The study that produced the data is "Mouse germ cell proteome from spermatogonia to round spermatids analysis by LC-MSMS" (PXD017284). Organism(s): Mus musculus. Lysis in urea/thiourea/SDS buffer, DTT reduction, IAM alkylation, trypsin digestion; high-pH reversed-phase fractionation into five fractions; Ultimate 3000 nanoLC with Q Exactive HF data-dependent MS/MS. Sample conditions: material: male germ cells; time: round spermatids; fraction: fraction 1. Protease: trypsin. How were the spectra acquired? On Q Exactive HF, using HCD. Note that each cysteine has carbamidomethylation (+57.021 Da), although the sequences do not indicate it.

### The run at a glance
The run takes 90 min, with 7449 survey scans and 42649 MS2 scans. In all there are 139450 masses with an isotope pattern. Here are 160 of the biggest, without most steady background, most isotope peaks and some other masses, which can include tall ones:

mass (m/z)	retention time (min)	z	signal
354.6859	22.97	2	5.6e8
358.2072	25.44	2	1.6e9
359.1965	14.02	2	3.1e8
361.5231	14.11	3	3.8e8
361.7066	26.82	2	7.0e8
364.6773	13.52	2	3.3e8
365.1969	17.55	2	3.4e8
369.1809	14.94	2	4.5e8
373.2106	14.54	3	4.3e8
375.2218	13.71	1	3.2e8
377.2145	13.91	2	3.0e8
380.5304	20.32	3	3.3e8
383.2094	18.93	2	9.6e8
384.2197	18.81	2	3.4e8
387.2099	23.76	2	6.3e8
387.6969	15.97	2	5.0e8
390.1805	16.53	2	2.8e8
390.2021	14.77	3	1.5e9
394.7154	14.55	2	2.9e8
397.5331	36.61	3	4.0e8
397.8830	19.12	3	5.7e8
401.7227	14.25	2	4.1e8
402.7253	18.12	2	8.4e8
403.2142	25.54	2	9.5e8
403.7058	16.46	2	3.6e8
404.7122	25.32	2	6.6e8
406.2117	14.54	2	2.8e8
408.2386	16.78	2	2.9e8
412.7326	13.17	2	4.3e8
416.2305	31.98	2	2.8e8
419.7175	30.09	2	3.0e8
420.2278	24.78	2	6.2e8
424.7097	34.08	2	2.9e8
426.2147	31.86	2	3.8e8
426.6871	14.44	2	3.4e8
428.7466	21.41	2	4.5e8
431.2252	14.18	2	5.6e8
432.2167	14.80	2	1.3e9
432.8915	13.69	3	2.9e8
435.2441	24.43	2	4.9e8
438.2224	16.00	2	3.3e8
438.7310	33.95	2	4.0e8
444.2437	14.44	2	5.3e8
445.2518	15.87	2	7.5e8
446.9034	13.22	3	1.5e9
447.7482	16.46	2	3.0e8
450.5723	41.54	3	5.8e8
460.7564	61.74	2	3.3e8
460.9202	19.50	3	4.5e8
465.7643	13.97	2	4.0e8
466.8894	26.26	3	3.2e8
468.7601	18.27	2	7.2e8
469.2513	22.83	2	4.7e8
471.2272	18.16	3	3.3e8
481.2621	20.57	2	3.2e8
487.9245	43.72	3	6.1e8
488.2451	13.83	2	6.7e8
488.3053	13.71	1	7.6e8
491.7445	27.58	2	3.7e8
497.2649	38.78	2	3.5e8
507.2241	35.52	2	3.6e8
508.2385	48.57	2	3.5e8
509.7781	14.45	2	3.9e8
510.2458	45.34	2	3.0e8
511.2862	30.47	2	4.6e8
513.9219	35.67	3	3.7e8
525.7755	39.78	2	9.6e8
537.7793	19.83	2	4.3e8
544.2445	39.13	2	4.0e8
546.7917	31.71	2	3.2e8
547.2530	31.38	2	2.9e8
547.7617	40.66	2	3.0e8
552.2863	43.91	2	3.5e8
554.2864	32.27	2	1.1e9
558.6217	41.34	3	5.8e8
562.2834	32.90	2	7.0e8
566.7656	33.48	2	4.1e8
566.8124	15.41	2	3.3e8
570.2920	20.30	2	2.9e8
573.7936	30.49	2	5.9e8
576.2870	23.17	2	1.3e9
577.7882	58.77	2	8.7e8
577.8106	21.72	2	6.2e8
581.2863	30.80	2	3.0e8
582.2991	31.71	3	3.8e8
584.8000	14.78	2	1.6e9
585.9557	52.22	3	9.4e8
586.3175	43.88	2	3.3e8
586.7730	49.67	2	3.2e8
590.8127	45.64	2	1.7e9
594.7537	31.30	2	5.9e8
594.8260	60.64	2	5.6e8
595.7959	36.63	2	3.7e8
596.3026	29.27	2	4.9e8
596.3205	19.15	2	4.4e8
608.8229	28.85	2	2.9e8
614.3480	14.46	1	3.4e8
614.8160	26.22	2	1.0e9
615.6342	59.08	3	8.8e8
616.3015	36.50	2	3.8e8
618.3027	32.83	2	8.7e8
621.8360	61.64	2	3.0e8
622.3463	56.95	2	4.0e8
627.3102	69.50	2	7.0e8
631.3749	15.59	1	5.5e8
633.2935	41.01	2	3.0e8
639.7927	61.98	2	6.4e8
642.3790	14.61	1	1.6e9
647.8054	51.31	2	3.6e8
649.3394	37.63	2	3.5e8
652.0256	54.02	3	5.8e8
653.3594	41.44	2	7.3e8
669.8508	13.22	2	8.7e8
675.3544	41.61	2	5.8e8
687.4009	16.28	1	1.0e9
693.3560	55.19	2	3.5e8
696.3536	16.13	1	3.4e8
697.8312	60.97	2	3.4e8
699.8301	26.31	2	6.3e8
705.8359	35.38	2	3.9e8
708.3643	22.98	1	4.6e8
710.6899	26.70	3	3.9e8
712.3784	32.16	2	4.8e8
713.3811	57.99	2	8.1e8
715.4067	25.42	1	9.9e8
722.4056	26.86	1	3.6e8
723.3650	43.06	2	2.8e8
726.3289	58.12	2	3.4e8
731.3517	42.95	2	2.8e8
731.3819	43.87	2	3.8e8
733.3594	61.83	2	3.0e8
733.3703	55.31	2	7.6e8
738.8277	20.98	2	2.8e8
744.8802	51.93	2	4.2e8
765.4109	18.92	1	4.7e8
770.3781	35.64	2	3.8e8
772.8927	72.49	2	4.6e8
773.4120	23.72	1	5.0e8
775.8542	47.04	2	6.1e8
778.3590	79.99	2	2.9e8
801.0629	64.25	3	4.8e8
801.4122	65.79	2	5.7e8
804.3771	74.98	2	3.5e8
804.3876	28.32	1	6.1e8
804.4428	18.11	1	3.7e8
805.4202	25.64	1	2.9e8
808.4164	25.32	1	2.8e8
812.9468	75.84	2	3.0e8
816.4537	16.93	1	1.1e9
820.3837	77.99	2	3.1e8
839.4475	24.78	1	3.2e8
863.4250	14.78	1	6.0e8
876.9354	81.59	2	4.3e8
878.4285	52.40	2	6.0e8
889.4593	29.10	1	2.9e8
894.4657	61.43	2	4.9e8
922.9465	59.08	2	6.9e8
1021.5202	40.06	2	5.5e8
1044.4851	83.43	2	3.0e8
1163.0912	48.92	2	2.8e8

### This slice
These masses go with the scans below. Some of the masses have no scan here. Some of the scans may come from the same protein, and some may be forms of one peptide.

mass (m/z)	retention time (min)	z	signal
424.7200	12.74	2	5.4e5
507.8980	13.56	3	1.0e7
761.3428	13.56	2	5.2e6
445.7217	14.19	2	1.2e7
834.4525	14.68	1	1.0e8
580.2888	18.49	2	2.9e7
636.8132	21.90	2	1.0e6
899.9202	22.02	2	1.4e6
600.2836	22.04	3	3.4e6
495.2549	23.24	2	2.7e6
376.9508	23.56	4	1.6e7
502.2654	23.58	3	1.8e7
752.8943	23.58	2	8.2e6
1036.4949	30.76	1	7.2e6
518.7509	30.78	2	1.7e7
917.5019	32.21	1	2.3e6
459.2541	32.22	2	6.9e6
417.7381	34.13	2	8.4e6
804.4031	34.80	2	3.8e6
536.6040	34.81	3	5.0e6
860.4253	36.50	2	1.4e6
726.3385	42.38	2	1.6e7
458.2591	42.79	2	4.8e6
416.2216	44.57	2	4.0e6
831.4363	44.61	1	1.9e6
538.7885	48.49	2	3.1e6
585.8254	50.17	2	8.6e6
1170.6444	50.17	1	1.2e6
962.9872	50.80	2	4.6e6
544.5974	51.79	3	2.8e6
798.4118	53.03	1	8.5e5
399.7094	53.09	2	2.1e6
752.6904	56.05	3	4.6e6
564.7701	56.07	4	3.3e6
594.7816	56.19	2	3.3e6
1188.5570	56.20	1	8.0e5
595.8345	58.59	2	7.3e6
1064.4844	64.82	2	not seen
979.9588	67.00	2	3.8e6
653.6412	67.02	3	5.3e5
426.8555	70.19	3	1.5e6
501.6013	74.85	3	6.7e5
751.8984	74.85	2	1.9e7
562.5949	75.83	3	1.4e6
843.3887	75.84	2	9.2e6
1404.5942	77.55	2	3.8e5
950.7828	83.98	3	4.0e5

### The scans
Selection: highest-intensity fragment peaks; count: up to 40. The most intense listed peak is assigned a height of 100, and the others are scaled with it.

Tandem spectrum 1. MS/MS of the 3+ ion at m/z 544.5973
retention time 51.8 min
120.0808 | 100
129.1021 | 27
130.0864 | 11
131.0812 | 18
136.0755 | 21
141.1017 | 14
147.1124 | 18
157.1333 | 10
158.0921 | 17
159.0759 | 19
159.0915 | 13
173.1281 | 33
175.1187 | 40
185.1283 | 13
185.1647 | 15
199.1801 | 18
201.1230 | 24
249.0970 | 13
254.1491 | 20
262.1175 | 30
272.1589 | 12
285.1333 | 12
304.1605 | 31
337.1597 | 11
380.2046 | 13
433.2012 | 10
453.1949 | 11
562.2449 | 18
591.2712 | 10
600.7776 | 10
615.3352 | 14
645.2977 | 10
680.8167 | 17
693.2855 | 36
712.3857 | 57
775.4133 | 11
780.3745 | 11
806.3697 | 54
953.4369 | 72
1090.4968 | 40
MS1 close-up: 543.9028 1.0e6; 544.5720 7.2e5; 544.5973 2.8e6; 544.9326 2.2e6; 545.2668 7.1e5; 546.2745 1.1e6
Fragment assignments: 175.1187 is y1 | 304.1605 is y2 | 433.2012 is y3 | 562.2449 is y4 | 693.2855 is y5 | 806.3697 is y6 | 953.4369 is y7 | 1090.4968 is y8 | 645.2977 is y10^2 | 680.8167 is y11^2 | 159.0759 is b2 | 272.1589 is b3 | 158.0921 is y1-NH3 | 600.7776 is y9-H2O^2 | 254.1491 is b3-H2O | 131.0812 is a2 | 157.1333 is LA-CO internal | 173.1281 is SL-CO internal | 185.1283 is LA internal | 201.1230 is SL internal | 285.1333 is HF internal | 337.1597 is AQH internal | 120.0808 is F immonium
Top hit: ASLAAQHFLMEEER - 99%
Source protein: Deuterosome assembly protein 1 (Deup1, Q7M6Y5)

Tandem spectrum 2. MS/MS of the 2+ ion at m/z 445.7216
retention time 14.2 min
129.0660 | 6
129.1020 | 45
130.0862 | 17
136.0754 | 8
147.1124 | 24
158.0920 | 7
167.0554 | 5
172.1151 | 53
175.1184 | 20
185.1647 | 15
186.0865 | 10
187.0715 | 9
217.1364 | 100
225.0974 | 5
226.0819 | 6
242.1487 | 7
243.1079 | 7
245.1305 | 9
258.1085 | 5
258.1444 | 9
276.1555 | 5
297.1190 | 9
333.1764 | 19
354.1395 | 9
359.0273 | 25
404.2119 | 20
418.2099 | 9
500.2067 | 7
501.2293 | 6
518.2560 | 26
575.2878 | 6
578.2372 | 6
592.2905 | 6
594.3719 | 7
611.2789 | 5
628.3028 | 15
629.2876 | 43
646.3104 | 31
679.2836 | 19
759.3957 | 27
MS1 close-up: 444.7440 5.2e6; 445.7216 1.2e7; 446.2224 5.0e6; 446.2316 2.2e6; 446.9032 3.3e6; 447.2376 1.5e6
Fragment assignments: 147.1124 is y1 | 276.1555 is y2 | 333.1764 is y3 | 404.2119 is y4 | 518.2560 is y5 | 646.3104 is y6 | 759.3957 is y7 | 245.1305 is b2 | 129.1020 is y1-H2O | 130.0862 is y1-NH3 | 258.1444 is y2-H2O | 501.2293 is y5-NH3 | 628.3028 is y6-H2O | 629.2876 is y6-NH3 | 217.1364 is a2 | 129.0660 is AG internal | 158.0920 is NA-CO internal | 186.0865 is NA internal | 187.0715 is GE internal | 242.1487 is LQ internal | 243.1079 is QN internal | 258.1085 is AGE internal
Top hit: MLQNAGEK - 99%
Source protein: Centromere protein P (Cenpp, Q9CZ92)

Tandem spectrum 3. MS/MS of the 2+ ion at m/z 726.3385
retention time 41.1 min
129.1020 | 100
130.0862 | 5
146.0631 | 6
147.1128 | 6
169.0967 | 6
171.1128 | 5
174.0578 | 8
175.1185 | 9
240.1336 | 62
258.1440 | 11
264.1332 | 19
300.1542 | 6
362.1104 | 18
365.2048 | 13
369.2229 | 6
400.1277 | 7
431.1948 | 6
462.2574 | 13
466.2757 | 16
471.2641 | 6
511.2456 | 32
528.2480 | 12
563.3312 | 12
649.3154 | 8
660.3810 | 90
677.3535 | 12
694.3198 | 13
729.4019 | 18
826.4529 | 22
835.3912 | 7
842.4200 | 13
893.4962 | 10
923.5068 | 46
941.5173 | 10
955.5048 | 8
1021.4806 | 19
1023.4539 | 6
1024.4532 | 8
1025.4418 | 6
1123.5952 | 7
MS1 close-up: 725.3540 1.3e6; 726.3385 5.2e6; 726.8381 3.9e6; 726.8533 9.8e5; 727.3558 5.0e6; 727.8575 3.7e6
Fragment assignments: 147.1128 is y1 | 462.2574 is y4 | 129.1020 is y1-H2O | 130.0862 is y1-NH3 | 400.1277 is b3-NH3
Top hit: QCQAMEAGLSEVK via the M+1 peak - 60%; alternatively TVDIYGHVTCMR - 5%
More than one sequence is compatible with the scan.
Source protein: Deuterosome assembly protein 1 (Deup1, Q7M6Y5), if the peptide is right

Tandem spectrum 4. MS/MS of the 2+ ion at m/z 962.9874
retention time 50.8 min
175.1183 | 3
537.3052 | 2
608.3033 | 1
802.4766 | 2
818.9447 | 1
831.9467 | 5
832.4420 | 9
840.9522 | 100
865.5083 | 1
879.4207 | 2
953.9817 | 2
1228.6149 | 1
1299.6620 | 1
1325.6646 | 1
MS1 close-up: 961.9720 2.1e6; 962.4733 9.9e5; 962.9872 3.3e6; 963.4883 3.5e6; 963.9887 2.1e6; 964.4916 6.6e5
Fragment assignments: 175.1183 is y1 | 802.4766 is y8 | 537.3052 is y10^2 | 840.9522 is y17^2 | 1228.6149 is y12-NH3 | 1299.6620 is y13-NH3 | 831.9467 is y17-H2O^2 | 832.4420 is y17-NH3^2 | 953.9817 is precursor-H2O^2
Top hit: EDPPAVAGDRDALLAATSR - 60%
Source protein: La ribonucleoprotein 1B (Larp1b, F6U5V1), if the peptide is right

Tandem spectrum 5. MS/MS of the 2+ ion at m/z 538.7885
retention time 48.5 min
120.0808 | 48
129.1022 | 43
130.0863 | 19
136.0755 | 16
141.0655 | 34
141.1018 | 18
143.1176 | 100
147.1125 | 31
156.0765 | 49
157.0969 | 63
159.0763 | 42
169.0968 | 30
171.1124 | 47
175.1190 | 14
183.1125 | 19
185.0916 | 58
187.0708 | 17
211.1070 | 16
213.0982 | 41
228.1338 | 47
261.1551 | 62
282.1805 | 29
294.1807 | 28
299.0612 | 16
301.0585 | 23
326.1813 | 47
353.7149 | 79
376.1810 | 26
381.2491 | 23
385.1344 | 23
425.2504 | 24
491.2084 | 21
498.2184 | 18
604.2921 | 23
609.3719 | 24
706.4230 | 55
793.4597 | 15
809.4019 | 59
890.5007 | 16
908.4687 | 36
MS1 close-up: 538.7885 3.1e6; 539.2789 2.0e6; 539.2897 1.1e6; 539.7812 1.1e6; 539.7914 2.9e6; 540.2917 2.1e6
Fragment assignments: 156.0765 is y1 | 213.0982 is y2 | 326.1813 is y3 | 425.2504 is y4 | 609.3719 is y6 | 706.4230 is y7 | 353.7149 is y7^2 | 793.4597 is y8 | 890.5007 is y9 | 187.0708 is b2 | 159.0763 is a2 | 282.1805 is PAL internal | 381.2491 is PALV internal
Top hit: GEPSPALVLGH - 99%
Source protein: La ribonucleoprotein 1B (Larp1b, F6U5V1)

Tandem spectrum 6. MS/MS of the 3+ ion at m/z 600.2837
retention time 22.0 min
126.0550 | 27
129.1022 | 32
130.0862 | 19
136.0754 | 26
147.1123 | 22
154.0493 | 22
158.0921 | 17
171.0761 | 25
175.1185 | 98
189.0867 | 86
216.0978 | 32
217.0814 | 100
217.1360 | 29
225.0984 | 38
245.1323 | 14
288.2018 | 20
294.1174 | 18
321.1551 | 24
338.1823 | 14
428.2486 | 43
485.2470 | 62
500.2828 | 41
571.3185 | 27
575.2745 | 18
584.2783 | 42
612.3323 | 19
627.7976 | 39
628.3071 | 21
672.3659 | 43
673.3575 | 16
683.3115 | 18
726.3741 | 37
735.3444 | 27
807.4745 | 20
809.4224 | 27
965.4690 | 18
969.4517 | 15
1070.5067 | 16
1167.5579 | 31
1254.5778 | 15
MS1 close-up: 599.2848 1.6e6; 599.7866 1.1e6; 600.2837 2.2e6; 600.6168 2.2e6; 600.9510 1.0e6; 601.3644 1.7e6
Fragment assignments: 175.1185 is y1 | 500.2828 is y4 | 571.3185 is y5 | 672.3659 is y6 | 809.4224 is y7 | 969.4517 is y8 | 1070.5067 is y9 | 1167.5579 is y10 | 584.2783 is y10^2 | 1254.5778 is y11 | 627.7976 is y11^2 | 735.3444 is y13^2 | 217.0814 is b2 | 158.0921 is y1-NH3 | 575.2745 is y10-H2O^2 | 683.3115 is y12-NH3^2 | 189.0867 is a2 | 216.0978 is SQ internal
Top hit: SEISQSPTCHTAPVER - 99%
Source protein: Zinc finger FYVE domain-containing protein 16 (Zfyve16, Q80U44)

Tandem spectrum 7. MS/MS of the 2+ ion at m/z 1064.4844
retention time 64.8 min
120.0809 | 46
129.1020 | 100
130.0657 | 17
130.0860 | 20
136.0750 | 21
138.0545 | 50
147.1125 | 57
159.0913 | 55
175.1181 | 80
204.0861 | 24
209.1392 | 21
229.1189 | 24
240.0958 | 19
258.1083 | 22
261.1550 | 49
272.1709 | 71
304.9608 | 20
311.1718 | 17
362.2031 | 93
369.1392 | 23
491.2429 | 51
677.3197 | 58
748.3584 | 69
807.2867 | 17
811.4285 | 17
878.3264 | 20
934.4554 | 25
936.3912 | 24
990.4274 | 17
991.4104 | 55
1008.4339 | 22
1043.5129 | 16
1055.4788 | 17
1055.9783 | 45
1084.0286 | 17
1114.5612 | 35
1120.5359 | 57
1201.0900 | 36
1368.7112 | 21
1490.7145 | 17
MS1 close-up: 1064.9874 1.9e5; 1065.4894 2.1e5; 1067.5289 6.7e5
Fragment assignments: 147.1125 is y1 | 261.1550 is y2 | 362.2031 is y3 | 491.2429 is y4 | 677.3197 is y5 | 748.3584 is y6 | 934.4554 is y8 | 1120.5359 is y9 | 258.1083 is b2 | 1008.4339 is b9 | 129.1020 is y1-H2O | 130.0860 is y1-NH3 | 240.0958 is b2-H2O | 369.1392 is b3-NH3 | 807.2867 is b7-NH3 | 878.3264 is b8-NH3 | 990.4274 is b9-H2O | 991.4104 is b9-NH3 | 1055.4788 is precursor-H2O^2 | 1055.9783 is precursor-NH3^2 | 159.0913 is W immonium
Top hit: QEQAHDDAIWSVAWETNK - 99%
Source protein: Superkiller complex protein 8 (Skic8, Q9ERF3)

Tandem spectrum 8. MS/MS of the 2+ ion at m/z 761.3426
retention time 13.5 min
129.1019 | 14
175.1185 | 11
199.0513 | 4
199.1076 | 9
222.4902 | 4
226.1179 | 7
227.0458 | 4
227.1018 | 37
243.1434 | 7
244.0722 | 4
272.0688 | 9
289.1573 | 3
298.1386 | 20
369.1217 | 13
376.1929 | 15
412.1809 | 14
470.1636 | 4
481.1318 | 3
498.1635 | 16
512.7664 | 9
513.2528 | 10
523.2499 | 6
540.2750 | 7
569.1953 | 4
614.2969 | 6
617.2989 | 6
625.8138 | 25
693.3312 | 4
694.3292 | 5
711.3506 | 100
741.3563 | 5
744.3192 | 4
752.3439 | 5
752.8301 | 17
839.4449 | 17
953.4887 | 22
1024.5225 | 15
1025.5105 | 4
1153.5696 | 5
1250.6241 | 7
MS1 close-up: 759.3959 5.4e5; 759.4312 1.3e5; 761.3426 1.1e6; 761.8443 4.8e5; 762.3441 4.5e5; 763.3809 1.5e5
Fragment assignments: 175.1185 is y1 | 289.1573 is y2 | 376.1929 is y3 | 513.2528 is y4 | 614.2969 is y5 | 711.3506 is y6 | 839.4449 is y7 | 953.4887 is y8 | 1024.5225 is y9 | 512.7664 is y9^2 | 1153.5696 is y10 | 1250.6241 is y11 | 625.8138 is y11^2 | 272.0688 is b2 | 369.1217 is b3 | 498.1635 is b4 | 569.1953 is b5 | 694.3292 is y6-NH3 | 617.2989 is y11-NH3^2 | 244.0722 is a2 | 752.3439 is precursor-H2O^2 | 752.8301 is precursor-NH3^2 | 199.1076 is PT internal | 227.1018 is PE internal | 243.1434 is NK internal | 298.1386 is PEA internal | 412.1809 is PEAN internal | 540.2750 is PEANK internal
Top hit: CQ(-17.03)PEANKPTHSNR - 90%
Source protein: La ribonucleoprotein 1B (Larp1b, F6U5V1)

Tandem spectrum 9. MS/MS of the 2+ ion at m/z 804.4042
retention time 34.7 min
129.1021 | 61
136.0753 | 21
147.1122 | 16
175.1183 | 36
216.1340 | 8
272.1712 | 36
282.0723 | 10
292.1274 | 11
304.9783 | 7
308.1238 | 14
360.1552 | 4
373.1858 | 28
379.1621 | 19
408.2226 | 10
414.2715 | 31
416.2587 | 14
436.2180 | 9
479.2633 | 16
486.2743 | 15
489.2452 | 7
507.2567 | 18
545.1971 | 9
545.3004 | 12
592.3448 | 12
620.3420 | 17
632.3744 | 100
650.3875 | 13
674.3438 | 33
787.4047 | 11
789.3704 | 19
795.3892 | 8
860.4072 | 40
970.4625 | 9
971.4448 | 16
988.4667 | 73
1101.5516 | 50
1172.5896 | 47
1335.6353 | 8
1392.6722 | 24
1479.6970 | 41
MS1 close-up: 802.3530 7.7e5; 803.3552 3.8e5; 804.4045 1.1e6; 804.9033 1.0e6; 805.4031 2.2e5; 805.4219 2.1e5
Fragment assignments: 175.1183 is y1 | 416.2587 is y3 | 545.3004 is y4 | 674.3438 is y5 | 789.3704 is y6 | 860.4072 is y7 | 988.4667 is y8 | 1101.5516 is y9 | 1172.5896 is y10 | 1335.6353 is y11 | 1392.6722 is y12 | 1479.6970 is y13 | 216.1340 is b2 | 436.2180 is b4 | 507.2567 is b5 | 620.3420 is b6 | 970.4625 is y8-H2O | 971.4448 is y8-NH3 | 489.2452 is b5-H2O | 408.2226 is a4 | 479.2633 is a5 | 592.3448 is a6 | 795.3892 is precursor-H2O^2 | 292.1274 is GYA internal | 308.1238 is SGY internal | 379.1621 is SGYA internal | 136.0753 is Y immonium
Top hit: KSGYAIQADEEQLR - 99%
Source protein: Nuclear pore complex protein Nup54 (Nup54, Q8BTS4)

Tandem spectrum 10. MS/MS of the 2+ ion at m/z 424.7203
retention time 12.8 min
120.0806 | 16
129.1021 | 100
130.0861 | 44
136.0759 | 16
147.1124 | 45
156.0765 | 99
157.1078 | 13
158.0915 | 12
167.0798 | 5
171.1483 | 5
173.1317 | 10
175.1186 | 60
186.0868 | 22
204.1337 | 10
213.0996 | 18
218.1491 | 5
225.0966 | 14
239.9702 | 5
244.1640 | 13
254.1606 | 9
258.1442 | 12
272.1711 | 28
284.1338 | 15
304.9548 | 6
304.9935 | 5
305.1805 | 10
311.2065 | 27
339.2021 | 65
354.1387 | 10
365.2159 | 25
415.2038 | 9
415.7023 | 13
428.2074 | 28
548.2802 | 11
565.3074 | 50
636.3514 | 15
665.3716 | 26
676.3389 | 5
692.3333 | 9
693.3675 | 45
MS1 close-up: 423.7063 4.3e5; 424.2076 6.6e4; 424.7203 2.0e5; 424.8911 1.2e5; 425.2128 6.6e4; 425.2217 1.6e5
Fragment assignments: 156.0765 is y1 | 213.0996 is y2 | 284.1338 is y3 | 692.3333 is y7 | 254.1606 is b2 | 565.3074 is b5 | 636.3514 is b6 | 693.3675 is b7 | 548.2802 is b5-NH3 | 676.3389 is b7-NH3 | 665.3716 is a7
Top hit: RPPVDAGH - 99%
Source protein: Small integral membrane protein 13 (Smim13, E9Q942)

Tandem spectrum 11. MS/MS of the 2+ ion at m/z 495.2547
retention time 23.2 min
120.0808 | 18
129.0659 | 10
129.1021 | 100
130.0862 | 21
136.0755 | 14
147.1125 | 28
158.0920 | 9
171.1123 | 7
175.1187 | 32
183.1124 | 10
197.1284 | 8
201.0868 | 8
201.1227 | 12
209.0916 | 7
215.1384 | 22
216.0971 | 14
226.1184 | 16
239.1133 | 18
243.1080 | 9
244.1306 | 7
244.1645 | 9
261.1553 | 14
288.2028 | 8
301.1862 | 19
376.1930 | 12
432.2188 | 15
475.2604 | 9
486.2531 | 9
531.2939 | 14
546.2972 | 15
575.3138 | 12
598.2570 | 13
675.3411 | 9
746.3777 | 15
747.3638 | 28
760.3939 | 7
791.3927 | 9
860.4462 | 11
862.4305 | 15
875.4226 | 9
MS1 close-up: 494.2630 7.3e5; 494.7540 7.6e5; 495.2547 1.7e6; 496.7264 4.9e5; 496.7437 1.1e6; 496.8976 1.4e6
Fragment assignments: 147.1125 is y1 | 261.1553 is y2 | 239.1133 is b2 | 129.1021 is y1-H2O | 130.0862 is y1-NH3 | 244.1306 is y2-NH3 | 598.2570 is b5-H2O | 486.2531 is precursor-H2O^2 | 120.0808 is F immonium
Top hit: HTEFTLNK - 90%
Source protein: Deuterosome assembly protein 1 (Deup1, Q7M6Y5)
Likely interfering peptide: ELAEAVSGGR [z=2] - 175.1187 is y1 | 376.1930 is y4 | 475.2604 is y5 | 546.2972 is y6 | 675.3411 is y7 | 746.3777 is y8

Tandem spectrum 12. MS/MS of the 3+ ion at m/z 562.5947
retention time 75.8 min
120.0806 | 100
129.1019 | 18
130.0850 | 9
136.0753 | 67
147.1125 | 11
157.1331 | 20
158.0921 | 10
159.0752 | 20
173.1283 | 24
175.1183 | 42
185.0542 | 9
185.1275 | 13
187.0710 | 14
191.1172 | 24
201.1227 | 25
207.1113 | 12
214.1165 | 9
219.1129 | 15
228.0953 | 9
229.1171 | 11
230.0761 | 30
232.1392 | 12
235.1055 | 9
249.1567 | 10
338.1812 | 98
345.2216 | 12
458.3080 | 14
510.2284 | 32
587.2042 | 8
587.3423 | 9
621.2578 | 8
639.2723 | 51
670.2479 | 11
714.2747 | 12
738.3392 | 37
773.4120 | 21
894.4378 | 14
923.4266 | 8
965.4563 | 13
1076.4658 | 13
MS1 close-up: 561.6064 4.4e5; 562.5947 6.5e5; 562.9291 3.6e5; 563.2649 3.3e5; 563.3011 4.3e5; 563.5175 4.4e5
Fragment assignments: 175.1183 is y1 | 338.1812 is y2 | 510.2284 is y4 | 639.2723 is y5 | 738.3392 is y6 | 965.4563 is y9 | 230.0761 is b2 | 158.0921 is y1-NH3 | 621.2578 is y5-H2O | 159.0752 is SA internal | 187.0710 is EG internal | 201.1227 is VE-CO internal | 207.1113 is FS-CO internal | 229.1171 is VE internal | 235.1055 is FS internal | 120.0806 is F immonium | 136.0753 is Y immonium
Top hit: DNFSSAVAGVVEGDYR - 99%
Source protein: BBSome complex member BBS2 (Bbs2, Q9CWF6)

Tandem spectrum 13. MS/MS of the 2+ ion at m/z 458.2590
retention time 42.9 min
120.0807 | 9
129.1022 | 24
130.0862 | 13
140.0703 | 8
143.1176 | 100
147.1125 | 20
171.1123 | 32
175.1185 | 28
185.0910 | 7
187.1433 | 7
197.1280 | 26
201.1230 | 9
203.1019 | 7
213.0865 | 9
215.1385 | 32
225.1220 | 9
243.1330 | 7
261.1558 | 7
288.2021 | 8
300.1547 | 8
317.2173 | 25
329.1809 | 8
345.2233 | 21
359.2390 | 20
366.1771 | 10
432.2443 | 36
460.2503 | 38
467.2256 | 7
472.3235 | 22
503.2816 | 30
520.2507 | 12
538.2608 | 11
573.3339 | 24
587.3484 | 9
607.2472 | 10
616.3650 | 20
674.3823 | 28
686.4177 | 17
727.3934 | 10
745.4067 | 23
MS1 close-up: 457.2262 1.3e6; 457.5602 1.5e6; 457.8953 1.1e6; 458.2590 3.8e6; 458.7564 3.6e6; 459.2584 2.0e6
Fragment assignments: 147.1125 is y1 | 317.2173 is y3 | 129.1022 is y1-H2O | 130.0862 is y1-NH3 | 329.1809 is a3
Top hit: QEVELGLK - 50%
Source protein: RIKEN cDNA 4930407I10 gene (4930407I10Rik, D3Z5T8), if the peptide is right

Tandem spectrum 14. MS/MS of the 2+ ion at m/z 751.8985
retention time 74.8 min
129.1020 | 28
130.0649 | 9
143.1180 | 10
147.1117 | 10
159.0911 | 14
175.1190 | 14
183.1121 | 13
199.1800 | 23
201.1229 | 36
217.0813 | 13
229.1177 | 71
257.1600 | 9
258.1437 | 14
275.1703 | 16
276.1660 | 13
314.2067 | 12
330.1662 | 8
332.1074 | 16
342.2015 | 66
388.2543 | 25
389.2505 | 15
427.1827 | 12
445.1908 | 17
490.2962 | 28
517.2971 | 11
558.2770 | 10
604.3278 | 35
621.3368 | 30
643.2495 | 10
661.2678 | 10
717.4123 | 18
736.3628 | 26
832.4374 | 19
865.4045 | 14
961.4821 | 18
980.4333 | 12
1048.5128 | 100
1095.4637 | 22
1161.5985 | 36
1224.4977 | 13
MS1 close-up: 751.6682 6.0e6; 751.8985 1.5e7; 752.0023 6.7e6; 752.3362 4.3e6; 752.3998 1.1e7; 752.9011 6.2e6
Fragment assignments: 147.1117 is y1 | 275.1703 is y2 | 388.2543 is y3 | 517.2971 is y4 | 604.3278 is y5 | 717.4123 is y6 | 832.4374 is y7 | 961.4821 is y8 | 1048.5128 is y9 | 1161.5985 is y10 | 229.1177 is b2 | 342.2015 is b3 | 129.1020 is y1-H2O | 257.1600 is y2-H2O | 258.1437 is y2-NH3 | 201.1229 is a2 | 314.2067 is a3 | 217.0813 is SE internal | 330.1662 is ISE internal | 332.1074 is SED internal | 445.1908 is ISED internal
Top hit: LDIISEDISELQK - 99%
Source protein: Nuclear pore complex protein Nup54 (Nup54, Q8BTS4)

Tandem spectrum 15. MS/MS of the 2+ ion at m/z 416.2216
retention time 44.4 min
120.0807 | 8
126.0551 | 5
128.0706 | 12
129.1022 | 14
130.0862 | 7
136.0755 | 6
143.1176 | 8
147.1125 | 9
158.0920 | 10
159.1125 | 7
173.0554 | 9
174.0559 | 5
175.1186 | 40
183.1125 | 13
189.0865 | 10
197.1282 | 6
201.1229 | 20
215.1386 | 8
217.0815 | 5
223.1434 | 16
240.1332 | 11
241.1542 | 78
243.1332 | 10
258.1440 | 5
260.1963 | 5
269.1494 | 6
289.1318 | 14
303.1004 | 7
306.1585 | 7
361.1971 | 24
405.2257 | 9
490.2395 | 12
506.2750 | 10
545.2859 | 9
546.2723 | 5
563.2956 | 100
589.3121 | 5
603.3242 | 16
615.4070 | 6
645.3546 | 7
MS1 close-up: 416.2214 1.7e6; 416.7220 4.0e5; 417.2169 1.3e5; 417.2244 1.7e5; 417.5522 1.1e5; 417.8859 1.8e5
Fragment assignments: 175.1186 is y1 | 306.1585 is y2 | 490.2395 is y4 | 589.3121 is y5 | 243.1332 is b2 | 158.0920 is y1-NH3 | 289.1318 is y2-NH3 | 215.1386 is a2
Top hit: EIVPSMR - 98%
Source protein: G1/S-specific cyclin-D1 (Ccnd1, P25322)

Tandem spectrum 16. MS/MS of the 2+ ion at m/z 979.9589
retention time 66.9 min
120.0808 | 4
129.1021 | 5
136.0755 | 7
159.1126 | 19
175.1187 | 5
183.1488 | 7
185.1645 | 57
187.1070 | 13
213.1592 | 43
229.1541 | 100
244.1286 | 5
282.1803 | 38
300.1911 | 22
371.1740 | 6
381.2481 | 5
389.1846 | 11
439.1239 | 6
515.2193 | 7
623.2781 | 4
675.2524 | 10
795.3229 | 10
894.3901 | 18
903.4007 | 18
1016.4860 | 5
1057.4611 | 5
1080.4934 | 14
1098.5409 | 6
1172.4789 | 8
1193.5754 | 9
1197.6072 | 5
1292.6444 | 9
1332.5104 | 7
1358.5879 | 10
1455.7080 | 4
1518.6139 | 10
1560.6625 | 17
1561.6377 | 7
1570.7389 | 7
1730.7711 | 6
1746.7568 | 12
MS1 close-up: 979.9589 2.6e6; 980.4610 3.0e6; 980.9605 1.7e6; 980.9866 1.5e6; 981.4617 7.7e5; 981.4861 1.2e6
Fragment assignments: 229.1541 is y2 | 389.1846 is y3 | 903.4007 is y7 | 1016.4860 is y8 | 1560.6625 is y13 | 1746.7568 is y15 | 213.1592 is b2 | 300.1911 is b3 | 1193.5754 is b11 | 1292.6444 is b12 | 1455.7080 is b13 | 1570.7389 is b14 | 1730.7711 is b15 | 371.1740 is y3-H2O | 282.1803 is b3-H2O | 381.2481 is b4-H2O | 185.1645 is a2 | 159.1126 is VS-CO internal | 187.1070 is VS internal | 244.1286 is SVG internal | 439.1239 is YDC internal | 136.0755 is Y immonium
Top hit: IVSVGDDQEIHVYDCPI - 99%
Source protein: Superkiller complex protein 8 (Skic8, Q9ERF3)

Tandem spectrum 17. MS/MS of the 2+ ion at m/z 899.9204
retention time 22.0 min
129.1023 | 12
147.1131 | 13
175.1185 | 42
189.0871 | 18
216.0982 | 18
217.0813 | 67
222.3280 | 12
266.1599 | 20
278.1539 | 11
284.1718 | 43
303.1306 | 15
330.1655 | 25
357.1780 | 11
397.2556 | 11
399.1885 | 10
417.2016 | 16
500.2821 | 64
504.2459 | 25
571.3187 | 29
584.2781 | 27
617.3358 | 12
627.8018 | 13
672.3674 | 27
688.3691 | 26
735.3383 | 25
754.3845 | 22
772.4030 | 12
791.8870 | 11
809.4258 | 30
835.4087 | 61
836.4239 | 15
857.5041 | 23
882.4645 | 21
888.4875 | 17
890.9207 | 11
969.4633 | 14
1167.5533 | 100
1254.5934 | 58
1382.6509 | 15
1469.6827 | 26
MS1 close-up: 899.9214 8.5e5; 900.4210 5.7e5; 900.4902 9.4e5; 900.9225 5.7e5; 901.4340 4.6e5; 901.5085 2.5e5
The same neutral mass as scan 6, at another charge and at about the same time. The peaks in common include that scan's y6, y7, y8, y10, y10^2, y11, y11^2 and y13^2.
Fragment assignments: 175.1185 is y1 | 500.2821 is y4 | 571.3187 is y5 | 672.3674 is y6 | 809.4258 is y7 | 969.4633 is y8 | 1167.5533 is y10 | 584.2781 is y10^2 | 1254.5934 is y11 | 627.8018 is y11^2 | 1382.6509 is y12 | 1469.6827 is y13 | 735.3383 is y13^2 | 791.8870 is y14^2 | 217.0813 is b2 | 330.1655 is b3 | 417.2016 is b4 | 399.1885 is b4-H2O | 189.0871 is a2 | 890.9207 is precursor-H2O^2 | 216.0982 is SQ internal | 303.1306 is SQS internal
Top hit: SEISQSPTCHTAPVER - 99%
Source protein: Zinc finger FYVE domain-containing protein 16 (Zfyve16, Q80U44)

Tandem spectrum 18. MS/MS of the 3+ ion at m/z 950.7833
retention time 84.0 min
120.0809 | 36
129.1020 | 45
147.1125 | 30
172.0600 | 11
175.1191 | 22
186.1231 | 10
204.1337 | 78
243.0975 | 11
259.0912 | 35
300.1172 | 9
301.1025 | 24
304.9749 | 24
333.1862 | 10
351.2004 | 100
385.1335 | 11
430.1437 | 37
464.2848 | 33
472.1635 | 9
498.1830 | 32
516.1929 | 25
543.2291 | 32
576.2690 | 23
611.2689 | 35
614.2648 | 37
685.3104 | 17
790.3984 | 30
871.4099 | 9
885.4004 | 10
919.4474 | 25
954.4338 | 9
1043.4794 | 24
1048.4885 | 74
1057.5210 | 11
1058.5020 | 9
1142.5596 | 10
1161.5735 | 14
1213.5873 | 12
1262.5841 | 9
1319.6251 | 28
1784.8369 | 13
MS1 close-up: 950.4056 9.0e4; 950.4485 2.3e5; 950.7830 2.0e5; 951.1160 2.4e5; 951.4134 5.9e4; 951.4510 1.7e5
Fragment assignments: no assignments
Top hit: no reliable match

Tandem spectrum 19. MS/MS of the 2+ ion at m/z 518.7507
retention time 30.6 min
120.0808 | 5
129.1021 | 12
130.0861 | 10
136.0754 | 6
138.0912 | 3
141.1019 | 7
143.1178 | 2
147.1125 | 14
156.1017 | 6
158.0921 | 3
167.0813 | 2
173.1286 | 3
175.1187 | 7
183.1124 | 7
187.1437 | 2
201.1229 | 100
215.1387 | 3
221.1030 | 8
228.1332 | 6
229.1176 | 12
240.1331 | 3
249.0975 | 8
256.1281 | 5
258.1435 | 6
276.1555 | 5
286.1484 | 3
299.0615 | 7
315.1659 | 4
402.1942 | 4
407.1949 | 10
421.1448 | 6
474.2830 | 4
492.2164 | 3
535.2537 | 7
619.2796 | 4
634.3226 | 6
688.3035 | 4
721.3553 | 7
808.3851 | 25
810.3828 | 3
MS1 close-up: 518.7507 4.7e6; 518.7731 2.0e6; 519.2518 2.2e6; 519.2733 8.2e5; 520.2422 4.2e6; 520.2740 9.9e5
Fragment assignments: 147.1125 is y1 | 276.1555 is y2 | 407.1949 is y3 | 535.2537 is y4 | 634.3226 is y5 | 721.3553 is y6 | 808.3851 is y7 | 229.1176 is b2 | 129.1021 is y1-H2O | 130.0861 is y1-NH3 | 258.1435 is y2-H2O | 201.1229 is a2 | 228.1332 is VQ internal | 315.1659 is SVQ internal | 402.1942 is SSVQ internal
Top hit: DLSSVQMEK - 99%
Source protein: a variant or close relative of Glycerol kinase (Gk, Q64516)

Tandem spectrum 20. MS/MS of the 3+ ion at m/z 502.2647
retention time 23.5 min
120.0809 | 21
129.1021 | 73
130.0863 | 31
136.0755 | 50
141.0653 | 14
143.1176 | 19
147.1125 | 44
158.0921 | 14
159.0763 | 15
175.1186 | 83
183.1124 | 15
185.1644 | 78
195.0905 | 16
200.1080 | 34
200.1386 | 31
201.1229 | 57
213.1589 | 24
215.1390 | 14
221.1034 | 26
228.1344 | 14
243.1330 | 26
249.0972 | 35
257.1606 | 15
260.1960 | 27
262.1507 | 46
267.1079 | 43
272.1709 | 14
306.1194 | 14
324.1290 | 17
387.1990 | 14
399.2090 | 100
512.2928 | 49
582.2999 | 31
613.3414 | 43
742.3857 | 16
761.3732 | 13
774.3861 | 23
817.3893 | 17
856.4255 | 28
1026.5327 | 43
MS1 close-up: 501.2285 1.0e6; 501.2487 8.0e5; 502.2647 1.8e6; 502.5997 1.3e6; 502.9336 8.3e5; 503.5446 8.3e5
Fragment assignments: 175.1186 is y1 | 262.1507 is y2 | 399.2090 is y3 | 200.1080 is y3^2 | 512.2928 is y4 | 613.3414 is y5 | 742.3857 is y6 | 856.4255 is y7 | 1026.5327 is y9 | 582.2999 is y10^2 | 213.1589 is b2 | 158.0921 is y1-NH3 | 185.1644 is a2 | 200.1386 is LN-CO internal | 215.1390 is TI internal | 228.1344 is LN internal | 249.0972 is EH-H2O internal | 267.1079 is EH internal | 306.1194 is EHG-H2O internal | 324.1290 is EHG internal
Top hit: LVEHGLNETIHSR - 99%
Source protein: Nuclear pore complex protein Nup54 (Nup54, Q8BTS4)

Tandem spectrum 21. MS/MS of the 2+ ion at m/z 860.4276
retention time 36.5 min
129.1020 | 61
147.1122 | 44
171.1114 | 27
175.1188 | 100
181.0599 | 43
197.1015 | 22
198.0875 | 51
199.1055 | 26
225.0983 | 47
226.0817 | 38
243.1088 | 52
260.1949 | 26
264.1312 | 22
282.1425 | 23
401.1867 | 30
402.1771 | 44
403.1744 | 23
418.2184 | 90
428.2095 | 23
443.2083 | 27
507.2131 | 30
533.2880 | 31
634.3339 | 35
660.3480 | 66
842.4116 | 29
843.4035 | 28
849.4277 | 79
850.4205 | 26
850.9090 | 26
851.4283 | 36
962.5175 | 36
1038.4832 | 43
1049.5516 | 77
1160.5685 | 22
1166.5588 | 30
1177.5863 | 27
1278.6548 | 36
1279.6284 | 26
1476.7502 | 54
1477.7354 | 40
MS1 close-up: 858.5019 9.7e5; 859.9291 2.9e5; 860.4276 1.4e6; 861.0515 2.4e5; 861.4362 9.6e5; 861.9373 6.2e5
Fragment assignments: 147.1122 is y1 | 260.1949 is y2 | 533.2880 is y5 | 634.3339 is y6 | 849.4277 is y8 | 962.5175 is y9 | 1049.5516 is y10 | 1177.5863 is y11 | 1278.6548 is y12 | 1476.7502 is y14 | 243.1088 is b2 | 129.1020 is y1-H2O | 1160.5685 is y11-NH3 | 225.0983 is b2-H2O | 226.0817 is b2-NH3 | 851.4283 is precursor-NH3^2 | 171.1114 is PT-CO internal | 199.1055 is PT internal | 428.2095 is PTTQ internal
Top hit: QNPTTQSLSQTGSELK via the M+1 peak - 99%
Source protein: ATP-dependent DNA helicase DDX11 (Ddx11, Q6AXC6)

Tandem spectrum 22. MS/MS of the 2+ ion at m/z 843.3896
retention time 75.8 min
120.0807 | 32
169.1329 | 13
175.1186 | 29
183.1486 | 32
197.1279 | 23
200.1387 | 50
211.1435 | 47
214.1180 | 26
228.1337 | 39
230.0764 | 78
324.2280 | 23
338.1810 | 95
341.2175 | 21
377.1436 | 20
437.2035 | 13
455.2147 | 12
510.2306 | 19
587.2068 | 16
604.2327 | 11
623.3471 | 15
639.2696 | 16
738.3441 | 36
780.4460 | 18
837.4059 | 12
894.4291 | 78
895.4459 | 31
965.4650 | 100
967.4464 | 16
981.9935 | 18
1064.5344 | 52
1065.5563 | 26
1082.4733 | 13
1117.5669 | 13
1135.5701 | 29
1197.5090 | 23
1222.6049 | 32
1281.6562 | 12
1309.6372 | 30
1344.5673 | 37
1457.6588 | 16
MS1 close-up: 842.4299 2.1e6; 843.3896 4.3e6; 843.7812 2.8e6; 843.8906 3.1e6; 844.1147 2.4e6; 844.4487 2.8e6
Same neutral mass as scan 12, in a different charge state and at about the same time. Recurring here: scan 12's b2, y1, y2, y4, y5, y6 and y9.
Fragment assignments: 175.1186 is y1 | 338.1810 is y2 | 510.2306 is y4 | 639.2696 is y5 | 738.3441 is y6 | 837.4059 is y7 | 894.4291 is y8 | 965.4650 is y9 | 1064.5344 is y10 | 1135.5701 is y11 | 1222.6049 is y12 | 1309.6372 is y13 | 230.0764 is b2 | 377.1436 is b3 | 1117.5669 is y11-H2O | 604.2327 is b6-H2O | 228.1337 is VAG internal | 120.0807 is F immonium
Top hit: DNFSSAVAGVVEGDYR - 99%
Source protein: BBSome complex member BBS2 (Bbs2, Q9CWF6)

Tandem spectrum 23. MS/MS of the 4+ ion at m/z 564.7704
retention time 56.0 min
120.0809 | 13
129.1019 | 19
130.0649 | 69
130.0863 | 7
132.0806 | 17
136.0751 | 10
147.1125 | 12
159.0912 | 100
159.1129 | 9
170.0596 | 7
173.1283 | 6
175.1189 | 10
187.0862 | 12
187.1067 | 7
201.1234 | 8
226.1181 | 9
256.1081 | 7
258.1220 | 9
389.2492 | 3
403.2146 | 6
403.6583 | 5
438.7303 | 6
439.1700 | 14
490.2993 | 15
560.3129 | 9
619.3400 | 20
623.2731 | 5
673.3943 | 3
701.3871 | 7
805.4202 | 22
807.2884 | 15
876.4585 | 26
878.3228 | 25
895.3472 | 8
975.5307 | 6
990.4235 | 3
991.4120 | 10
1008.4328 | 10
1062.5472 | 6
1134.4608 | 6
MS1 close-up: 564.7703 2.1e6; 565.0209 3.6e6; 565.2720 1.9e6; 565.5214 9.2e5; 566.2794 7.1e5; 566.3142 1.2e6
Against scan 7, this peptide measures about 128.10 Da heavier. The peaks in common include scan 7's b9 and y1. Moved by the same mass: scan 7's y2 to 389.2492 (y3 here), y3 to 490.2993 (y4 here), y4 to 619.3400 (y5 here), y5 to 805.4202 (y6 here), y6 to 876.4585 (y7 here).
Fragment assignments: 147.1125 is y1 | 389.2492 is y3 | 490.2993 is y4 | 619.3400 is y5 | 805.4202 is y6 | 403.2146 is y6^2 | 876.4585 is y7 | 438.7303 is y7^2 | 975.5307 is y8 | 1062.5472 is y9 | 895.3472 is b8 | 1008.4328 is b9 | 129.1019 is y1-H2O | 130.0863 is y1-NH3 | 807.2884 is b7-NH3 | 403.6583 is b7-H2O^2 | 878.3228 is b8-NH3 | 439.1700 is b8-H2O^2 | 990.4235 is b9-H2O | 991.4120 is b9-NH3 | 159.1129 is SV-CO internal | 187.1067 is SV internal | 258.1220 is AW internal | 159.0912 is W immonium
Top hit: QEQAHDDAIWSVAWETNKK - 99%
Source protein: Superkiller complex protein 8 (Skic8, Q9ERF3)

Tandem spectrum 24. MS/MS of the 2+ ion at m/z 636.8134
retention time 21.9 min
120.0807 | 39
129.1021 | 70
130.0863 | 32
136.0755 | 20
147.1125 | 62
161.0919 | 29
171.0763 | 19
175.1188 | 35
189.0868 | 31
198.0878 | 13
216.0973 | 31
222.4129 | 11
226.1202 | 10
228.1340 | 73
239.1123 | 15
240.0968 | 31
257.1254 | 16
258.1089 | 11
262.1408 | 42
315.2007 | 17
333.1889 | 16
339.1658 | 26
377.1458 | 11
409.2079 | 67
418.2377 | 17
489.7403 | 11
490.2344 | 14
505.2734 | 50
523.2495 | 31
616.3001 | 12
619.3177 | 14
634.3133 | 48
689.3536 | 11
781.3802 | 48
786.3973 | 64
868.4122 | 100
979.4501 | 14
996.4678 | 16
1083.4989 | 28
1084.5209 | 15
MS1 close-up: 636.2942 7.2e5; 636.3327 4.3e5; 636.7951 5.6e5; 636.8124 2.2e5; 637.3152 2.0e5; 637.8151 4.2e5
Fragment assignments: 147.1125 is y1 | 689.3536 is y6 | 786.3973 is y7 | 257.1254 is b2 | 129.1021 is y1-H2O | 130.0863 is y1-NH3 | 239.1123 is b2-H2O | 240.0968 is b2-NH3 | 339.1658 is b3-NH3
Top hit: QQVMPPTEQSK - 90%
Source protein: E1A-binding protein p400 (Ep400, Q8CHI8)
Likely interfering peptide: TSSQSFESGSVR [z=2] - 175.1188 is y1 | 189.0868 is b2 | 418.2377 is y4 | 505.2734 is y5 | 634.3133 is y6 | 781.3802 is y7 | 868.4122 is y8 | 996.4678 is y9

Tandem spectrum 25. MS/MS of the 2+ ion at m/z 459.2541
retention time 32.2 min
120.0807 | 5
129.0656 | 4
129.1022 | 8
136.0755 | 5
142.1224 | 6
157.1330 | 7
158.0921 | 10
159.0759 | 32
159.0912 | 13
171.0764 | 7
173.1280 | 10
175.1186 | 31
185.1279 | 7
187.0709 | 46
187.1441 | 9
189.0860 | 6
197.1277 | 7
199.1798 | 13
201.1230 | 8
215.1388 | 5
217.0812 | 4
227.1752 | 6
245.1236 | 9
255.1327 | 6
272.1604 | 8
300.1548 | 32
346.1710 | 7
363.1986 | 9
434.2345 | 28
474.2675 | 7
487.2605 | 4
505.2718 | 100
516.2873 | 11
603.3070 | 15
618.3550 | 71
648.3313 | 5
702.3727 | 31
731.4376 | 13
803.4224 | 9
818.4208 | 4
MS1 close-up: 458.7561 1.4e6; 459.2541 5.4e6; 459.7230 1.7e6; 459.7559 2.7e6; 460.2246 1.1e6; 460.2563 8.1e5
Fragment assignments: 175.1186 is y1 | 363.1986 is y3 | 434.2345 is y4 | 505.2718 is y5 | 618.3550 is y6 | 731.4376 is y7 | 187.0709 is b2 | 300.1548 is b3 | 158.0921 is y1-NH3 | 245.1236 is y2-NH3 | 346.1710 is y3-NH3 | 487.2605 is y5-H2O | 159.0759 is a2 | 272.1604 is a3 | 157.1330 is AL-CO internal | 171.0764 is TS-H2O internal | 185.1279 is AL internal | 189.0860 is TS internal | 199.1798 is LL-CO internal | 227.1752 is LL internal
Top hit: DALLAATSR - 99%
Source protein: La ribonucleoprotein 1B (Larp1b, F6U5V1)

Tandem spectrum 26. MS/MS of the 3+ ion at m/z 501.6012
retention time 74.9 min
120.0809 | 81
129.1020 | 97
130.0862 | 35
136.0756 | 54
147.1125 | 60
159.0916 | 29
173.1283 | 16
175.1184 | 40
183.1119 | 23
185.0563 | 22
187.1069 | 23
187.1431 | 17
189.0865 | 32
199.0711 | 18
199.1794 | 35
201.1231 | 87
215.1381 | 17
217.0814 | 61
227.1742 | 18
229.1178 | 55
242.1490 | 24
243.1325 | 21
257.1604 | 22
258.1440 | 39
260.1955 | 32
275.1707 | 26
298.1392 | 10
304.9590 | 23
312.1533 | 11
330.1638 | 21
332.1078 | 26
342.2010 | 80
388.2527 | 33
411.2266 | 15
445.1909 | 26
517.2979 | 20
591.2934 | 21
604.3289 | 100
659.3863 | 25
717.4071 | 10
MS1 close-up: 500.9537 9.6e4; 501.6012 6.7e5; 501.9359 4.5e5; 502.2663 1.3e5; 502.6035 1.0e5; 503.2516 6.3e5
The same neutral mass as scan 14, in a different charge state and at about the same time. The peaks in common include scan 14's b2, b3, y1, y2, y3, y4, y5 and y6.
Fragment assignments: 147.1125 is y1 | 275.1707 is y2 | 388.2527 is y3 | 517.2979 is y4 | 604.3289 is y5 | 717.4071 is y6 | 229.1178 is b2 | 342.2010 is b3 | 129.1020 is y1-H2O | 130.0862 is y1-NH3 | 257.1604 is y2-H2O | 258.1440 is y2-NH3 | 201.1231 is a2 | 312.1533 is ISE-H2O internal | 330.1638 is ISE internal | 332.1078 is SED internal | 445.1909 is ISED internal
Top hit: LDIISEDISELQK - 99%
Source protein: Nuclear pore complex protein Nup54 (Nup54, Q8BTS4)

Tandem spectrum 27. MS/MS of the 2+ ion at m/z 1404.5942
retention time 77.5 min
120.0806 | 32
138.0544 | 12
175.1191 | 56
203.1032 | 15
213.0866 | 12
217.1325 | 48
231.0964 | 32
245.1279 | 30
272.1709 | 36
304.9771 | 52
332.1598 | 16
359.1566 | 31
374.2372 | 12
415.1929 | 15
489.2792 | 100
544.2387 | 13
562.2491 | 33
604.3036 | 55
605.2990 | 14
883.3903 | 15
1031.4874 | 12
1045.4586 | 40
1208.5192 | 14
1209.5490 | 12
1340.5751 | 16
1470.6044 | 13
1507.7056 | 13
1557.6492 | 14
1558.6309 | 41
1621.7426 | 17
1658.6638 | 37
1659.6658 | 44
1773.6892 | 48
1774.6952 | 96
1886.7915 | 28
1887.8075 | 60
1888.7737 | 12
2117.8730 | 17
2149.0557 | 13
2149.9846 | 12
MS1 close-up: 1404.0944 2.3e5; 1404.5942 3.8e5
Fragment assignments: 175.1191 is y1 | 489.2792 is y5 | 604.3036 is y6 | 1045.4586 is y9 | 1208.5192 is y10 | 1470.6044 is y12 | 1557.6492 is y13 | 1658.6638 is y14 | 1773.6892 is y15 | 1886.7915 is y16 | 231.0964 is b2 | 359.1566 is b3 | 213.0866 is b2-H2O | 203.1032 is a2 | 217.1325 is PF-CO internal | 245.1279 is PF internal | 332.1598 is PFS internal | 562.2491 is PFSTE internal | 120.0806 is F immonium | 1659.6658 is y14 13C | 1774.6952 is y15 13C | 1887.8075 is y16 13C
Top hit: TEQPFSTELN(+0.98)TSMMYYYDDGTGVR via the M+2 peak - 90%
Source protein: La ribonucleoprotein 1B (Larp1b, F6U5V1)

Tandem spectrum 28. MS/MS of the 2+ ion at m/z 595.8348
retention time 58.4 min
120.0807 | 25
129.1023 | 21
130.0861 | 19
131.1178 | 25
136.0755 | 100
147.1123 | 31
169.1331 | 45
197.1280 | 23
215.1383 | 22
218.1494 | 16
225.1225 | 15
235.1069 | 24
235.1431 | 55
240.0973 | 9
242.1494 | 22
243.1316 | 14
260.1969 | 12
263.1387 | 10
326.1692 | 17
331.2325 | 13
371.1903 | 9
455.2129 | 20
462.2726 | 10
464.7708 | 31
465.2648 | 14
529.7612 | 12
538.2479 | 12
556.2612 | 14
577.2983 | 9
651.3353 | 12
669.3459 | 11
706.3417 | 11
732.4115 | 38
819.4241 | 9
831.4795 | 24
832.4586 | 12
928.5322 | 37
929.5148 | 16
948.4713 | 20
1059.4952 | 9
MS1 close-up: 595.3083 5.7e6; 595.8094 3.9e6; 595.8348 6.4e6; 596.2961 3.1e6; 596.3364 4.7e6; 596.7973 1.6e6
Fragment assignments: 147.1123 is y1 | 260.1969 is y2 | 732.4115 is y6 | 831.4795 is y7 | 928.5322 is y8 | 464.7708 is y8^2 | 263.1387 is b2 | 129.1023 is y1-H2O | 130.0861 is y1-NH3 | 235.1431 is a2 | 169.1331 is PV-CO internal | 197.1280 is PV internal | 215.1383 is TL internal | 326.1692 is PVE internal | 455.2129 is PVEE internal | 556.2612 is PVEET internal | 669.3459 is PVEETL internal | 136.0755 is Y immonium
Top hit: VYPVEETLLK - 99%
Source protein: La ribonucleoprotein 1B (Larp1b, F6U5V1)

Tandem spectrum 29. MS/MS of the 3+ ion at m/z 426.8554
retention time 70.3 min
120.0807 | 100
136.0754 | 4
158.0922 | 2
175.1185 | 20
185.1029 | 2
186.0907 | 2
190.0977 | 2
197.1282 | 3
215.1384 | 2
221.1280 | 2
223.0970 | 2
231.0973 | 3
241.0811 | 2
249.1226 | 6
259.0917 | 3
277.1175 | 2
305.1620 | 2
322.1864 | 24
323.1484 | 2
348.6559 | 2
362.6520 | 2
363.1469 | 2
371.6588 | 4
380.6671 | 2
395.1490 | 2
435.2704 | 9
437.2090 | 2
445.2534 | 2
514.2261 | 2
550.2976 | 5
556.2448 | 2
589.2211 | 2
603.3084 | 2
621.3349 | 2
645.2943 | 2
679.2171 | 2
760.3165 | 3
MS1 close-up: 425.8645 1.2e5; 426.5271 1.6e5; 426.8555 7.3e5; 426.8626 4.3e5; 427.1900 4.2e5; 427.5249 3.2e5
Fragment assignments: no assignments
Top hit: no confident match

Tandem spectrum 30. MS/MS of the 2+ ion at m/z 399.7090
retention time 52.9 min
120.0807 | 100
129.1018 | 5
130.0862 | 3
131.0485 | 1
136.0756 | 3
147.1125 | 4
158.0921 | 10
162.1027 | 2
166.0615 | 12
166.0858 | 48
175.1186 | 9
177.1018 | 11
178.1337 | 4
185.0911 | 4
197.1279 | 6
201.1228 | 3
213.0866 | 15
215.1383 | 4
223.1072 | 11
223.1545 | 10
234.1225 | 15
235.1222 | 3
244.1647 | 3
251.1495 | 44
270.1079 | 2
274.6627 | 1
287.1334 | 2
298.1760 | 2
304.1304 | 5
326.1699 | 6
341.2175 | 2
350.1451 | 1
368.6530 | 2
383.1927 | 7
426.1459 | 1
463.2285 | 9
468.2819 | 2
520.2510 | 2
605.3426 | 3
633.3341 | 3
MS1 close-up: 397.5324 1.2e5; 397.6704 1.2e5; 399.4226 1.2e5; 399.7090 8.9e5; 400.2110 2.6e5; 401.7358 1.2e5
Fragment assignments: 166.0858 is y1 | 223.1072 is y2 | 251.1495 is b2 | 463.2285 is b4 | 633.3341 is b6 | 223.1545 is a2 | 605.3426 is a6 | 185.0911 is PD-CO internal | 213.0866 is PD internal | 326.1699 is PDL internal | 350.1451 is HPD internal | 383.1927 is PDLG internal | 120.0807 is F immonium
Top hit: LHPDLGF - 95%
Source protein: Sec1 family domain-containing protein 2 (Scfd2, Q8BTY8)

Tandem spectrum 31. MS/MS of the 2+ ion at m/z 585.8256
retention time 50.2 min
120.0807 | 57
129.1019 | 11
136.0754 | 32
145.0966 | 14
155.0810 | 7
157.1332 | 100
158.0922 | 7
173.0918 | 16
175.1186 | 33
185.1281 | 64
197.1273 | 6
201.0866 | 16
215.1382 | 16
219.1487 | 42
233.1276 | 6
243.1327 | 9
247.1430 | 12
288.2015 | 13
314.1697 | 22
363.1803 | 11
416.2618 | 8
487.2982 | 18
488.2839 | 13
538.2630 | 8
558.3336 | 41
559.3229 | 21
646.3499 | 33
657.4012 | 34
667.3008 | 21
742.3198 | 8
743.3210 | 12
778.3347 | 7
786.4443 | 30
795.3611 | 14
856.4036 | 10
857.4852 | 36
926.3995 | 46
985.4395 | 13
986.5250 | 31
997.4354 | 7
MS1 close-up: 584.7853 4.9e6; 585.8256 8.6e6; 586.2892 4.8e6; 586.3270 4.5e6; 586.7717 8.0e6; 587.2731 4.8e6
Fragment assignments: 175.1186 is y1 | 416.2618 is y3 | 487.2982 is y4 | 558.3336 is y5 | 657.4012 is y6 | 786.4443 is y7 | 857.4852 is y8 | 986.5250 is y9 | 185.1281 is b2 | 314.1697 is b3 | 158.0922 is y1-NH3 | 157.1332 is a2 | 173.0918 is EA-CO internal | 201.0866 is EA internal | 215.1382 is LE-CO internal | 243.1327 is LE internal
Top hit: ALEAEVAALQR - 99%
Source protein: Centromere protein P (Cenpp, Q9CZ92)
Likely interfering peptide: FVMQEEFSR [z=2] - 247.1430 is b2 | 538.2630 is y4 | 667.3008 is y5 | 795.3611 is y6 | 926.3995 is y7

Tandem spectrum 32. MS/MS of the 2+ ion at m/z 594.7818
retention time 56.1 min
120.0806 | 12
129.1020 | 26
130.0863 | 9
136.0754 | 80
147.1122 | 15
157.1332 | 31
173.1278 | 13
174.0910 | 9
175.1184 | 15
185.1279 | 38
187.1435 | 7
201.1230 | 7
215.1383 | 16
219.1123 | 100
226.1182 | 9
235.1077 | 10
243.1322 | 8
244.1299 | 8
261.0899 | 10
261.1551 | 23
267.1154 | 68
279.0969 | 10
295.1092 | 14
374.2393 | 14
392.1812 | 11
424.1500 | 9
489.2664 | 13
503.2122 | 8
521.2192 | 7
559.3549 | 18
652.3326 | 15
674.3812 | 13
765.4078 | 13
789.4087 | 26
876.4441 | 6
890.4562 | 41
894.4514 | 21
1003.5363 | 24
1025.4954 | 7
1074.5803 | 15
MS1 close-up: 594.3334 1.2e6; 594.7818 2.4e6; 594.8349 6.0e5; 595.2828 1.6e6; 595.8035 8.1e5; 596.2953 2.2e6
Fragment assignments: 147.1122 is y1 | 261.1551 is y2 | 374.2393 is y3 | 489.2664 is y4 | 652.3326 is y5 | 765.4078 is y6 | 894.4514 is y7 | 1025.4954 is y8 | 295.1092 is b2 | 424.1500 is b3 | 129.1020 is y1-H2O | 130.0863 is y1-NH3 | 244.1299 is y2-NH3 | 876.4441 is y7-H2O | 267.1154 is a2 | 392.1812 is LYD internal | 521.2192 is ELYD internal | 136.0754 is Y immonium
Top hit: YMELYDLNK - 99%
Source protein: BBSome complex member BBS2 (Bbs2, Q9CWF6)

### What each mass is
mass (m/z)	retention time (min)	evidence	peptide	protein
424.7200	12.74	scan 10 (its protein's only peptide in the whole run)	RPPVDAGH	Smim13 (rests on one peptide)
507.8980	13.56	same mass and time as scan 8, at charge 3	CQ(-17.03)PEANKPTHSNR	Larp1b
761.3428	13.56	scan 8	CQ(-17.03)PEANKPTHSNR	Larp1b
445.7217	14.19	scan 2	MLQNAGEK	Cenpp
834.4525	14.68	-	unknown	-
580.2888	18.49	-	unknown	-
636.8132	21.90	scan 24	QQVMPPTEQSK	Ep400
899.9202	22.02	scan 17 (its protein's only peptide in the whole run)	SEISQSPTCHTAPVER	Zfyve16 (rests on one peptide)
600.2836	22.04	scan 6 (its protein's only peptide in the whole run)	SEISQSPTCHTAPVER	Zfyve16 (rests on one peptide)
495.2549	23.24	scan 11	HTEFTLNK	Deup1
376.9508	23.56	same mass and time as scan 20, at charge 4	LVEHGLNETIHSR	Nup54
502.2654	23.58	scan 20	LVEHGLNETIHSR	Nup54
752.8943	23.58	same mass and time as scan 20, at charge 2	LVEHGLNETIHSR	Nup54
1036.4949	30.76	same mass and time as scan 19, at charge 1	DLSSVQMEK	a variant or close relative of Gk
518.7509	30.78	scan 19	DLSSVQMEK	a variant or close relative of Gk
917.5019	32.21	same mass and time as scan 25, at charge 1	DALLAATSR	Larp1b
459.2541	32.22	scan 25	DALLAATSR	Larp1b
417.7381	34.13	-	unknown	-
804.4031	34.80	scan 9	KSGYAIQADEEQLR	Nup54
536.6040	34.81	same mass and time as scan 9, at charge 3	KSGYAIQADEEQLR	Nup54
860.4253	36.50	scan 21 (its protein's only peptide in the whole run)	QNPTTQSLSQTGSELK via the M+1 peak	Ddx11 (rests on one peptide)
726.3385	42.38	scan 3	QCQAMEAGLSEVK via the M+1 peak (uncertain)	Deup1, if the peptide is right
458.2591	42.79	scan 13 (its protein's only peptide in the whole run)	QEVELGLK (uncertain)	RIKEN cDNA 4930407I10 gene (D3Z5T8), if the peptide is right (rests on one peptide)
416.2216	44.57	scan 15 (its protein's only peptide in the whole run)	EIVPSMR	Ccnd1 (rests on one peptide)
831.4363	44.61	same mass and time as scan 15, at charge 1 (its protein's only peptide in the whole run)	EIVPSMR	Ccnd1 (rests on one peptide)
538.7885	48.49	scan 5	GEPSPALVLGH	Larp1b
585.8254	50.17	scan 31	ALEAEVAALQR	Cenpp
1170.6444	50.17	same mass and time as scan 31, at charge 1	ALEAEVAALQR	Cenpp
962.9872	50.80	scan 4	EDPPAVAGDRDALLAATSR (uncertain)	Larp1b, if the peptide is right
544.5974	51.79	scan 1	ASLAAQHFLMEEER	Deup1
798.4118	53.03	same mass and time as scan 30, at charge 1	LHPDLGF	Scfd2
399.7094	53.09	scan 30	LHPDLGF	Scfd2
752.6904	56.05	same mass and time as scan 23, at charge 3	QEQAHDDAIWSVAWETNKK	Skic8
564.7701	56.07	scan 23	QEQAHDDAIWSVAWETNKK	Skic8
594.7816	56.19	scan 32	YMELYDLNK	Bbs2
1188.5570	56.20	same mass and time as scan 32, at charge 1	YMELYDLNK	Bbs2
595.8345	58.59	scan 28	VYPVEETLLK	Larp1b
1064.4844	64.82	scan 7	QEQAHDDAIWSVAWETNK	Skic8
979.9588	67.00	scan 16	IVSVGDDQEIHVYDCPI	Skic8
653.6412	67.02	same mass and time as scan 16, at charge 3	IVSVGDDQEIHVYDCPI	Skic8
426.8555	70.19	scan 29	unknown	-
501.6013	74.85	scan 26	LDIISEDISELQK	Nup54
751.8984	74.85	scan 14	LDIISEDISELQK	Nup54
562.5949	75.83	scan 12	DNFSSAVAGVVEGDYR	Bbs2
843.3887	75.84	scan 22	DNFSSAVAGVVEGDYR	Bbs2
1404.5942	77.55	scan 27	TEQPFSTELN(+0.98)TSMMYYYDDGTGVR via the M+2 peak	Larp1b
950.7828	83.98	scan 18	unknown	-

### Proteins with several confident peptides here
- Scans 1 and 11: 2 peptides of Deuterosome assembly protein 1 (Deup1, Q7M6Y5). These scans cover residues 552-565 and 584-591 of its 601 residues. Scan 3 may belong here too.
- Scans 2 and 31: 2 peptides of Centromere protein P (Cenpp, Q9CZ92). These scans cover residues 10-20 and 24-31 of its 286 residues.
- Scans 5, 8, 25, 27 and 28: 5 peptides of La ribonucleoprotein 1B (Larp1b, F6U5V1). These scans cover residues 24-32, 62-72, 308-320 and 389-422 of its 541 residues. Scan 4 may belong here too.
- Scans 7, 16 and 23: 3 peptides of Superkiller complex protein 8 (Skic8, Q9ERF3). These scans cover residues 11-29 and 289-305 of its 305 residues.
- Scans 9, 14, 20 and 26: 3 peptides of Nuclear pore complex protein Nup54 (Nup54, Q8BTS4). These scans cover residues 354-366, 401-414 and 493-505 of its 510 residues.
- Scans 12, 22 and 32: 2 peptides of BBSome complex member BBS2 (Bbs2, Q9CWF6). These scans cover residues 283-298 and 644-652 of its 721 residues.